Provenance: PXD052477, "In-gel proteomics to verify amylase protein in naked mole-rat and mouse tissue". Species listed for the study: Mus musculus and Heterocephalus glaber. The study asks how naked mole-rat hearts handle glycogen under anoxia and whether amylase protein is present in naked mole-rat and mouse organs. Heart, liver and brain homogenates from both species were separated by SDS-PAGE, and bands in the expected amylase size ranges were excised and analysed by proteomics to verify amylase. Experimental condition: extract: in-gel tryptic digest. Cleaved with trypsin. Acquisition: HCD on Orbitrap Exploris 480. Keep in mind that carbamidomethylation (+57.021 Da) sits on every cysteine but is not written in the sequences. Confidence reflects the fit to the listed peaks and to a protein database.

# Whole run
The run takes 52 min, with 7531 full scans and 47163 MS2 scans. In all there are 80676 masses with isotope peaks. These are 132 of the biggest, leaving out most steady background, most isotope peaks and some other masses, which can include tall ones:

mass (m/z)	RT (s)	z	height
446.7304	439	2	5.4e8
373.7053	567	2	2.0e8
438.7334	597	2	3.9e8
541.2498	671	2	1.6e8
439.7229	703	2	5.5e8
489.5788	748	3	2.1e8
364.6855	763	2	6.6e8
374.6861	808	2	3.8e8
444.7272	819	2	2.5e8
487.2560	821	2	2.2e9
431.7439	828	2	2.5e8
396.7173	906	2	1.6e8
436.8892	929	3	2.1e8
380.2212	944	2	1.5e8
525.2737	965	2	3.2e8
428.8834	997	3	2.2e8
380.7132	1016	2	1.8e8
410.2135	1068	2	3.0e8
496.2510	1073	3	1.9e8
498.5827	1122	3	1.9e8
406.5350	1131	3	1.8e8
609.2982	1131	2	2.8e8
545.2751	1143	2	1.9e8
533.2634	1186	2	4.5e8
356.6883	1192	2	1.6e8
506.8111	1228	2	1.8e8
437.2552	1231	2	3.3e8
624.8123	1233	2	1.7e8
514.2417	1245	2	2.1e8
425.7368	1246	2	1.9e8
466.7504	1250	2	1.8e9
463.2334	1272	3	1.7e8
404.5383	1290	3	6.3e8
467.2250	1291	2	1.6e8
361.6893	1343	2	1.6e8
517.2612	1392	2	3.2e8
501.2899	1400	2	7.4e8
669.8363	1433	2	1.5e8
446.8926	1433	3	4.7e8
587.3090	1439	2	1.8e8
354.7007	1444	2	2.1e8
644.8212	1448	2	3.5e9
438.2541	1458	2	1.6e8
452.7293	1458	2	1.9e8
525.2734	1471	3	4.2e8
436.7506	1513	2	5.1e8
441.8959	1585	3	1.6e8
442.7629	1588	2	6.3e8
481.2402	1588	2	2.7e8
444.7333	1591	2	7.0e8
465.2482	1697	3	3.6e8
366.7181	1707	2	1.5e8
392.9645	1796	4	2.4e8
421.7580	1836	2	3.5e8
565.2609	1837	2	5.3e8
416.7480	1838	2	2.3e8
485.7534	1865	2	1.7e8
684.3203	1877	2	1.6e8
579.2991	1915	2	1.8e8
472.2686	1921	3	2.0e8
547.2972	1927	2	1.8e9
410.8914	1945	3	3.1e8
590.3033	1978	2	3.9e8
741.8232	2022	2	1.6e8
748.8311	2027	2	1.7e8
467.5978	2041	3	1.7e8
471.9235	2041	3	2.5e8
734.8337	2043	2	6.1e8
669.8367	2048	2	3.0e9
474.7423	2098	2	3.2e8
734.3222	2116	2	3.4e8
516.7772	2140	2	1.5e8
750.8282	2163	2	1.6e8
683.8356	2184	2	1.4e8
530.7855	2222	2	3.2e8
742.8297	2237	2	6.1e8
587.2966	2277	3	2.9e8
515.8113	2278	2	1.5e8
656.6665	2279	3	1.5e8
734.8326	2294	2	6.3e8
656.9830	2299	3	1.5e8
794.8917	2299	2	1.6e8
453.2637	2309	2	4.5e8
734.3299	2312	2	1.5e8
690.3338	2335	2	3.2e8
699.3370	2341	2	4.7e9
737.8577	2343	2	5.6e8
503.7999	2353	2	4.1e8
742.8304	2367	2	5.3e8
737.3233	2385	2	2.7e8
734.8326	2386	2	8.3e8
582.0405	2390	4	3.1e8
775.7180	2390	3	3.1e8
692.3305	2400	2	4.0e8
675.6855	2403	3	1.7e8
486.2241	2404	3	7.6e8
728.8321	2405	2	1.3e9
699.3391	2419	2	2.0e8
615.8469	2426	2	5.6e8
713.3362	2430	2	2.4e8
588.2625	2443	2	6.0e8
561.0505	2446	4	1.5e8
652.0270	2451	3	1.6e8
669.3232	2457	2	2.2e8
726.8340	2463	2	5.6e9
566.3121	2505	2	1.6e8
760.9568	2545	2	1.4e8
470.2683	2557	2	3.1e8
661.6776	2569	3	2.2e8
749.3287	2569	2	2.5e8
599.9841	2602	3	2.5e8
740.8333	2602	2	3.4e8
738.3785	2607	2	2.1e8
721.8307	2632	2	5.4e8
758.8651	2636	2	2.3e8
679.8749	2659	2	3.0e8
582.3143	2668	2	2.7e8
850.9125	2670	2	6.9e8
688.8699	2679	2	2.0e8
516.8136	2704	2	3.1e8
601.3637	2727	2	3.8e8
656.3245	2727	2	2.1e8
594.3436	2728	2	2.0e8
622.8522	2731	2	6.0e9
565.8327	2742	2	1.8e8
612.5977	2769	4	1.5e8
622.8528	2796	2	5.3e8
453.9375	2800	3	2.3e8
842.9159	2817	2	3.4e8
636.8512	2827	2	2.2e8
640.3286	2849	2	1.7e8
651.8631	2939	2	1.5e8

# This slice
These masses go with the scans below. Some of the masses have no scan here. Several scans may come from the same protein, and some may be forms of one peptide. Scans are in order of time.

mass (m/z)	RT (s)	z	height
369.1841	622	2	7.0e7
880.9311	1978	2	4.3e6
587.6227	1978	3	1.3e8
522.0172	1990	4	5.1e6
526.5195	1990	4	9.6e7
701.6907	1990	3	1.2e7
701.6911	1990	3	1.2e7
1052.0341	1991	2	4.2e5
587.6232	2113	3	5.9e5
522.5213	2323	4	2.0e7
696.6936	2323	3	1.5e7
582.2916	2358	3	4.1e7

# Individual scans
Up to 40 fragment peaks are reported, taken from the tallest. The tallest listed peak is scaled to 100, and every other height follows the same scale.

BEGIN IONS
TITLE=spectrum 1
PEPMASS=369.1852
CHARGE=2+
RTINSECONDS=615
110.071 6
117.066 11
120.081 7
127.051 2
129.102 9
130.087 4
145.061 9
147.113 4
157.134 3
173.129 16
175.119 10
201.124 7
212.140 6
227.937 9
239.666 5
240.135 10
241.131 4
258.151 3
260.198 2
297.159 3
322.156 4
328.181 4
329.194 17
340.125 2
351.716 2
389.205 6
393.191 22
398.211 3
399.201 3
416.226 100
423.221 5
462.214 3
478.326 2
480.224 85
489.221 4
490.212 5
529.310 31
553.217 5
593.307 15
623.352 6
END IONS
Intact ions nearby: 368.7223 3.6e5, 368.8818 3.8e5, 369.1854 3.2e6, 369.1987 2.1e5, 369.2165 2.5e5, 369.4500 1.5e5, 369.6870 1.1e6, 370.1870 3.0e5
Suggested sequence: GSLSAM[+15.9949]R (99%)
Protein: Glutathione S-transferase kappa (Gstk1, G5C2L7, Heterocephalus glaber)
Peak identities:
416.23  y4-CH4SO
480.22  y4
529.31  y5-CH4SO
393.19  y3
329.19  y3-CH4SO
593.31  y5
117.07  a2
240.14  b3-H2O
175.12  y1
145.06  b2
322.16  y2
462.21  y4-H2O
297.16  y5++
127.05  b2-H2O

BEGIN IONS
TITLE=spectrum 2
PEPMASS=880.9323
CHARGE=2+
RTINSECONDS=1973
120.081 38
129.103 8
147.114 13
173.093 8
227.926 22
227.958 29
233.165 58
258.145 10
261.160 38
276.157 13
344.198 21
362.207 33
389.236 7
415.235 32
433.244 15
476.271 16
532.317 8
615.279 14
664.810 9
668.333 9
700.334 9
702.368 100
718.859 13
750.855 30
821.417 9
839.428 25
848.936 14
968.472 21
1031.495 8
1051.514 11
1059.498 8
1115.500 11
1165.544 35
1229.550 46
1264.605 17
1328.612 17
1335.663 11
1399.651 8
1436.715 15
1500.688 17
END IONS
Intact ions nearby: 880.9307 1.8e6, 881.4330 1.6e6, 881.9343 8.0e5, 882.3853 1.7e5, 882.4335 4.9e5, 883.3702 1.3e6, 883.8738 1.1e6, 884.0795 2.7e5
Suggested sequence: FLTAVNM[+15.9949]EHPESLEK (99%)
Protein: Glutathione S-transferase kappa (Gstk1, G5C2L7, Heterocephalus glaber)
Peak identities:
702.37  y6
233.17  a2
1229.55  y10
261.16  b2
120.08  imm. F
1165.54  y10-CH4SO
362.21  b3
415.24  b4-H2O
750.86  y13++
839.43  y7
968.47  y8
344.20  b3-H2O
1500.69  y13
1328.61  y11
476.27  y4
433.24  b4
615.28  y10++
848.94  parent-CH4SO++
276.16  y2
147.11  y1
718.86  y13-CH4SO++
1335.66  y12-CH4SO
1115.50  y9
258.15  y2-H2O
700.33  y12++
664.81  y11++
821.42  y7-H2O
668.33  y12-CH4SO++
129.10  y1-H2O
1059.50  b9
1399.65  y12
1031.50  a9
173.09  int TA
532.32  b5
389.24  y3

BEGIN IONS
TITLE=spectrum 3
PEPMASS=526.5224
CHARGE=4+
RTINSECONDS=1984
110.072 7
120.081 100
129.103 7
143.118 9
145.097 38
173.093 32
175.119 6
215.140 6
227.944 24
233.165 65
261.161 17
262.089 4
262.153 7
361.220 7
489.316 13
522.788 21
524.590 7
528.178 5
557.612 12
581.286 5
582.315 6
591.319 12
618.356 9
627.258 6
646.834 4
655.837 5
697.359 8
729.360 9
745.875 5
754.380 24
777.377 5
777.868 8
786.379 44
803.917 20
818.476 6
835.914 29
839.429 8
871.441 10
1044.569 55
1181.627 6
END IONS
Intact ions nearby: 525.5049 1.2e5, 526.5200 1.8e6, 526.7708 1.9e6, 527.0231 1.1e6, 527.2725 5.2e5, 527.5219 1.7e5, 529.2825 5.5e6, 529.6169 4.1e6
Compared with scan 2, this peptide measures about 342.21 Da heavier. Recurring here: that scan's b2. Shifted by that mass: that scan's y1 to 489.32 (y4 here), y2 to 618.36 (y5 here), y4 to 818.48 (y7 here), y6 to 1044.57 (y9 here), y7 to 1181.63 (y10 here).
Suggested sequence: FLTAVNM[+15.9949]EHPESLEKVSR (99%)
Protein: Glutathione S-transferase kappa (Gstk1, G5C2L7, Heterocephalus glaber)
Peak identities:
120.08  imm. F
233.17  a2
1044.57  y9
786.38  y13++
145.10  int TA-CO
173.09  int TA
835.91  y14++
754.38  y13-CH4SO++
522.79  y9++
803.92  y14-CH4SO++
261.16  b2
489.32  y4
591.32  y10++
557.61  y14+++
871.44  y15++
729.36  y12++
618.36  y5
839.43  y15-CH4SO++
697.36  y12-CH4SO++
777.87  y13-NH3++
361.22  y3
110.07  imm. H
262.15  y2
524.59  y13+++
175.12  y1
1181.63  y10
582.32  y10-H2O++
818.48  y7
215.14  int LT
655.84  y11++
581.29  y15+++
777.38  y13-H2O++
646.83  y11-H2O++

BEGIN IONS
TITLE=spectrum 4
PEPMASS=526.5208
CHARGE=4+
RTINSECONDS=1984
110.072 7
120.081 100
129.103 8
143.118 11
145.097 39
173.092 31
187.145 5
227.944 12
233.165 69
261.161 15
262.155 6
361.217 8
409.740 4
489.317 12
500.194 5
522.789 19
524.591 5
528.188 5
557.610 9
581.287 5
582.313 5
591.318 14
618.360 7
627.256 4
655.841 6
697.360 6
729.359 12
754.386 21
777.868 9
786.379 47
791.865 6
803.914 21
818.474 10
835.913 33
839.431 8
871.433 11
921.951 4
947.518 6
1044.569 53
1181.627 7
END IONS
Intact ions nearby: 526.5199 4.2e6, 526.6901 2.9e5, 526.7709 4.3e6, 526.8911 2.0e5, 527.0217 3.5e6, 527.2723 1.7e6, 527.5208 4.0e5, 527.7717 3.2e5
The same precursor as scan 3 and at about the same time. Recurring here: that scan's y11++, y12++, y13++, y13+++, y14++, y14+++, y15++ and y15+++.
Suggested sequence: FLTAVNM[+15.9949]EHPESLEKVSR (99%)
Protein: Glutathione S-transferase kappa (Gstk1, G5C2L7, Heterocephalus glaber)
Peak identities:
120.08  imm. F
233.17  a2
1044.57  y9
786.38  y13++
145.10  int TA-CO
835.91  y14++
173.09  int TA
803.91  y14-CH4SO++
522.79  y9++
261.16  b2
591.32  y10++
489.32  y4
729.36  y12++
871.43  y15++
818.47  y7
557.61  y14+++
777.87  y13-NH3++
839.43  y15-CH4SO++
361.22  y3
110.07  imm. H
618.36  y5
1181.63  y10
655.84  y11++
697.36  y12-CH4SO++
262.16  y2
947.52  y8
528.19  int NM[+15.9949]EH
524.59  y13+++
582.31  y10-H2O++
581.29  y15+++
409.74  y7++
921.95  y16++

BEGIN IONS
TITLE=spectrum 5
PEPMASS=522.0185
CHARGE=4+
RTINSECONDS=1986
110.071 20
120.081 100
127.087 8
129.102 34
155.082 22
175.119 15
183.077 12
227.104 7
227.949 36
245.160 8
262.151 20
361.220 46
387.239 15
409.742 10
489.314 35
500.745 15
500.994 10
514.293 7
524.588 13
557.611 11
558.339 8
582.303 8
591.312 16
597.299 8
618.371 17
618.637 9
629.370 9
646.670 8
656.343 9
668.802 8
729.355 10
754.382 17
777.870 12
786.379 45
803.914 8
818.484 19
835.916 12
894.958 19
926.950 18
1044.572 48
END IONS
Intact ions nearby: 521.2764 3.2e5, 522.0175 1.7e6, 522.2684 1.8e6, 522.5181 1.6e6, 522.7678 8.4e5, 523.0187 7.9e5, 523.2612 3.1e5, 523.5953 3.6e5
Compared with scan 4, this peptide measures about 18.01 Da lighter. The peaks in common include that scan's y7++, y9, y10++, y12++, y13++, y13+++, y14++ and y14+++.
Suggested sequence: FLT[-18.0106]AVNM[+15.9949]EHPESLEKVSR (85%); else anything else (15%)
Protein: Glutathione S-transferase kappa (Gstk1, G5C2L7, Heterocephalus glaber)
Peak identities:
120.08  imm. F
1044.57  y9
361.22  y3
786.38  y13++
489.31  y4
155.08  int T[-18.0106]A
262.15  y2
110.07  imm. H
818.48  y7
754.38  y13-CH4SO++
591.31  y10++
175.12  y1
524.59  y13+++
777.87  y13-NH3++
835.92  y14++
557.61  y14+++
409.74  y7++
729.36  y12++
668.80  b12-H2O++
245.16  y4++
646.67  y17+++
803.91  y14-CH4SO++
582.30  y10-H2O++
127.09  int T[-18.0106]A-CO
227.10  int PE

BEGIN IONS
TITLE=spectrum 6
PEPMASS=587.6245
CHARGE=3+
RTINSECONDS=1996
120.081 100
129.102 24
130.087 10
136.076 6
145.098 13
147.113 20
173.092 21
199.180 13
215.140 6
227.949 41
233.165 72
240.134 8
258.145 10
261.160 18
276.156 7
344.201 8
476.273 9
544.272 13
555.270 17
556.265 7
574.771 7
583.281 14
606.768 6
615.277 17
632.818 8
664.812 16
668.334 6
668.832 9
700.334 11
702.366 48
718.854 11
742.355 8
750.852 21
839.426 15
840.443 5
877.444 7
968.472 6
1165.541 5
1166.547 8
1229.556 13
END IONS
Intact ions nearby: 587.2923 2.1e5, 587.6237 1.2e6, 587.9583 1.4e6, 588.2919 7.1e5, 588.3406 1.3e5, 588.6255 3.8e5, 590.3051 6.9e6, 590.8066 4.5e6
The same neutral mass as scan 2, at another charge and at about the same time. The peaks in common include that scan's y6, y7, y8, y10, y10++, y11++, y12++ and y13++.
Suggested sequence: FLTAVNM[+15.9949]EHPESLEK (99%)
Protein: Glutathione S-transferase kappa (Gstk1, G5C2L7, Heterocephalus glaber)
Peak identities:
120.08  imm. F
233.17  a2
702.37  y6
129.10  y1-H2O
173.09  int TA
750.85  y13++
147.11  y1
261.16  b2
615.28  y10++
664.81  y11++
839.43  y7
583.28  y10-CH4SO++
145.10  int TA-CO
1229.56  y10
718.85  y13-CH4SO++
700.33  y12++
130.09  y1-NH3
258.15  y2-H2O
668.83  y12-CH4SO++ isotope
476.27  y4
632.82  y11-CH4SO++
344.20  b3-H2O
556.27  int PESLE
276.16  y2
606.77  y10-NH3++
215.14  int LT
968.47  y8
668.33  y12-CH4SO++

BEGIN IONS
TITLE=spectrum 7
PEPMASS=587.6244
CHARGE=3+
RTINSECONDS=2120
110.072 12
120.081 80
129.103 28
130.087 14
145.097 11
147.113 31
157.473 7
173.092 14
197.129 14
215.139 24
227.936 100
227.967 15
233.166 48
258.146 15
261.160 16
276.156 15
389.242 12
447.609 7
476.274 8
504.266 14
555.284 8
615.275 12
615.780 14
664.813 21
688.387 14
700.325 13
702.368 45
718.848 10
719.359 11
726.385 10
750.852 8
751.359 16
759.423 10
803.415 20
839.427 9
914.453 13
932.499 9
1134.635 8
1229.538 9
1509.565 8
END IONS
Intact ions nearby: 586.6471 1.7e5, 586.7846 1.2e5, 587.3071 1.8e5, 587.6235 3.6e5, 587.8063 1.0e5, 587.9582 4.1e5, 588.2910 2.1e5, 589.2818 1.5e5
The same precursor as scan 6, but 2 min later. Recurring here: that scan's y4, y6, y7, y10, y10++, y11++, y12++ and y13++.
Suggested sequence: FLTAVNM[+15.9949]EHPESLEK (99%)
Protein: Glutathione S-transferase kappa (Gstk1, G5C2L7, Heterocephalus glaber)
Peak identities:
120.08  imm. F
233.17  a2
702.37  y6
147.11  y1
129.10  y1-H2O
215.14  int LT
664.81  y11++
261.16  b2
276.16  y2
258.15  y2-H2O
197.13  int LT-H2O
173.09  int TA
615.78  y10++ isotope
130.09  y1-NH3
700.33  y12++
615.28  y10++
389.24  y3
110.07  imm. H
145.10  int TA-CO
839.43  y7
1229.54  y10
476.27  y4
750.85  y13++

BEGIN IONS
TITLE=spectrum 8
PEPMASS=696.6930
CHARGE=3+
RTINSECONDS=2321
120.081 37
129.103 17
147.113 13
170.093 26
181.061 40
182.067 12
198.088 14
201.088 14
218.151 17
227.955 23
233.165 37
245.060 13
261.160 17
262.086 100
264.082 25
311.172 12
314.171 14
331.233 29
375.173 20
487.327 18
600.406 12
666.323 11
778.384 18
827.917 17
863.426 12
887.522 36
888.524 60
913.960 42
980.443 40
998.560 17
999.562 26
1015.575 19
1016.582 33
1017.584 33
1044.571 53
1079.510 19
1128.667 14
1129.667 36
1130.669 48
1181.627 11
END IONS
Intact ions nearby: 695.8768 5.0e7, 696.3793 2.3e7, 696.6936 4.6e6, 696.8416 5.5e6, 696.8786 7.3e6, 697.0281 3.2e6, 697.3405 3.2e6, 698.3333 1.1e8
Suggested sequence: FLTAVNMEHPESLEKVSR at M+1 (90%)
Protein: Glutathione S-transferase kappa (Gstk1, G5C2L7, Heterocephalus glaber)
Peak identities:
1044.57  y9
913.96  y16++
120.08  imm. F
233.17  a2
778.38  y13++
827.92  y14++
261.16  b2
863.43  y15++
1181.63  y10

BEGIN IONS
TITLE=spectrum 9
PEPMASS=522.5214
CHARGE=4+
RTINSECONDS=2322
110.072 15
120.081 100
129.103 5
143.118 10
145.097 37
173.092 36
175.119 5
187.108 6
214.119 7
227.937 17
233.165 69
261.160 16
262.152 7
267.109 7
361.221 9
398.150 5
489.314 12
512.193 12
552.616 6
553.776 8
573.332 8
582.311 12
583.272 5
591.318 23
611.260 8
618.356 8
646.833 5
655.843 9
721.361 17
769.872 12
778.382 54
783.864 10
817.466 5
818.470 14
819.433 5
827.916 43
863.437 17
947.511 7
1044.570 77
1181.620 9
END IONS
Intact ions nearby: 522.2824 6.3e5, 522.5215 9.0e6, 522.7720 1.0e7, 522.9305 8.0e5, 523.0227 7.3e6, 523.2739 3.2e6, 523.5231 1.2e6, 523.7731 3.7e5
Against scan 4, the neutral mass is about 16.00 Da lighter. Recurring here: scan 4's y4, y5, y7, y8, y9, y10, y10++ and y11++. Moved by the same mass, divided by the ion's charge: scan 4's y12++ to 721.36, y13++ to 778.38, y14++ to 827.92, y15++ to 863.44.
Suggested sequence: FLTAVNMEHPESLEKVSR (99%)
Protein: Glutathione S-transferase kappa (Gstk1, G5C2L7, Heterocephalus glaber)
Peak identities:
120.08  imm. F
1044.57  y9
233.17  a2
778.38  y13++
827.92  y14++
145.10  int TA-CO
173.09  int TA
591.32  y10++
721.36  y12++
863.44  y15++
261.16  b2
110.07  imm. H
818.47  y7
582.31  y10-H2O++
769.87  y13-NH3++
489.31  y4
512.19  int NMEH
361.22  y3
655.84  y11++
1181.62  y10
618.36  y5
214.12  int VN
262.15  y2
947.51  y8
267.11  int EH
187.11  int VS
646.83  y11-H2O++
175.12  y1
398.15  int MEH

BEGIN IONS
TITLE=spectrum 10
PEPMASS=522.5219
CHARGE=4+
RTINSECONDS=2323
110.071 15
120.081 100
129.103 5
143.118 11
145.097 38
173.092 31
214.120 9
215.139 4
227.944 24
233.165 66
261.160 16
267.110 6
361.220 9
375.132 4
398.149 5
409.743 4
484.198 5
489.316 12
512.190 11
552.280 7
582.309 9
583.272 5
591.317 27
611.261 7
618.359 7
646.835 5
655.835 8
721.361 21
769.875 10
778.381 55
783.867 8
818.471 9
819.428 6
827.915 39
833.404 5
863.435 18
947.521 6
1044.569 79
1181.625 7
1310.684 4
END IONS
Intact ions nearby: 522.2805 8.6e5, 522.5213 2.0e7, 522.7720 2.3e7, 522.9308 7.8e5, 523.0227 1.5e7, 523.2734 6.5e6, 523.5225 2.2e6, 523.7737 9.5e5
Same precursor as scan 9 and at about the same time. The peaks in common include that scan's y9, y10, y10++, y11++, y12++, y13++, y14++ and y15++.
Suggested sequence: FLTAVNMEHPESLEKVSR (99%)
Protein: Glutathione S-transferase kappa (Gstk1, G5C2L7, Heterocephalus glaber)
Peak identities:
120.08  imm. F
1044.57  y9
233.17  a2
778.38  y13++
827.92  y14++
145.10  int TA-CO
173.09  int TA
591.32  y10++
721.36  y12++
863.44  y15++
261.16  b2
110.07  imm. H
489.32  y4
512.19  int NMEH
769.88  y13-NH3++
582.31  y10-H2O++
361.22  y3
214.12  int VN
818.47  y7
655.84  y11++
552.28  y14+++
1181.63  y10
618.36  y5
267.11  int EH
947.52  y8
398.15  int MEH
646.84  y11-H2O++
375.13  int NME
409.74  y7++
215.14  int LT
1310.68  y11

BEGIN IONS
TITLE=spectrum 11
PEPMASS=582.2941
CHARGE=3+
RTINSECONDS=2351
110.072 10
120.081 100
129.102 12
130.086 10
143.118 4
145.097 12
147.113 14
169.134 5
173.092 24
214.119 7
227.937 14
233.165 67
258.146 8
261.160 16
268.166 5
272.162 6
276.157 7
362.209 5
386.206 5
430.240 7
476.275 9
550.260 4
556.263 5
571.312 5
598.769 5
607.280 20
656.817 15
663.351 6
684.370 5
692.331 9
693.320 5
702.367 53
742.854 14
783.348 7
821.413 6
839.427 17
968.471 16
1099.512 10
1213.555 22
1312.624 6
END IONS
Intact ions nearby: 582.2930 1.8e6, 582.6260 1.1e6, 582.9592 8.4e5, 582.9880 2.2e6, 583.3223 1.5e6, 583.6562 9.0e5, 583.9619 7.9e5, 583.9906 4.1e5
Relative to scan 2, this peptide measures about 15.99 Da lighter. Shared peaks include that scan's b2, b3, y1, y2, y4, y6, y7 and y8. Moved by the same mass, divided by the ion's charge: scan 2's y9 to 1099.51, y10 to 1213.56, y10++ to 607.28, y11 to 1312.62, y11++ to 656.82.
Suggested sequence: FLTAVNMEHPESLEK (99%)
Protein: Glutathione S-transferase kappa (Gstk1, G5C2L7, Heterocephalus glaber)
Peak identities:
120.08  imm. F
233.17  a2
702.37  y6
173.09  int TA
1213.56  y10
607.28  y10++
839.43  y7
968.47  y8
261.16  b2
656.82  y11++
742.85  y13++
147.11  y1
145.10  int TA-CO
129.10  y1-H2O
1099.51  y9
130.09  y1-NH3
110.07  imm. H
692.33  y12++
476.28  y4
258.15  y2-H2O
214.12  int VN
276.16  y2
821.41  y7-H2O
1312.62  y11
272.16  int TAV
386.21  int TAVN
556.26  int PESLE
362.21  b3
598.77  y10-NH3++
550.26  y9++

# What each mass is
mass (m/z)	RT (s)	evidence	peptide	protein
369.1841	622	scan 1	GSLSAM[+15.9949]R	Gstk1
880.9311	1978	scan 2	FLTAVNM[+15.9949]EHPESLEK	Gstk1
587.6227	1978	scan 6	FLTAVNM[+15.9949]EHPESLEK	Gstk1
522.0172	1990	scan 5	FLT[-18.0106]AVNM[+15.9949]EHPESLEKVSR	Gstk1
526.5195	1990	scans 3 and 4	FLTAVNM[+15.9949]EHPESLEKVSR	Gstk1
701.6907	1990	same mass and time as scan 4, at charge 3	FLTAVNM[+15.9949]EHPESLEKVSR	Gstk1
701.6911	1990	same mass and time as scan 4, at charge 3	FLTAVNM[+15.9949]EHPESLEKVSR	Gstk1
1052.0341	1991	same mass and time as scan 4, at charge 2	FLTAVNM[+15.9949]EHPESLEKVSR	Gstk1
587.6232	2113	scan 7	FLTAVNM[+15.9949]EHPESLEK	Gstk1
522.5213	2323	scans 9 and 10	FLTAVNMEHPESLEKVSR	Gstk1
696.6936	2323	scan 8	FLTAVNMEHPESLEKVSR at M+1	Gstk1
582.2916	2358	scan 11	FLTAVNMEHPESLEK	Gstk1

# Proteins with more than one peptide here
- Scans 1, 2, 3, 4, 5, 6, 7, 8, 9, 10 and 11: 3 peptides of Glutathione S-transferase kappa (Gstk1, G5C2L7, Heterocephalus glaber). These scans cover residues 95-119 of its 226 residues.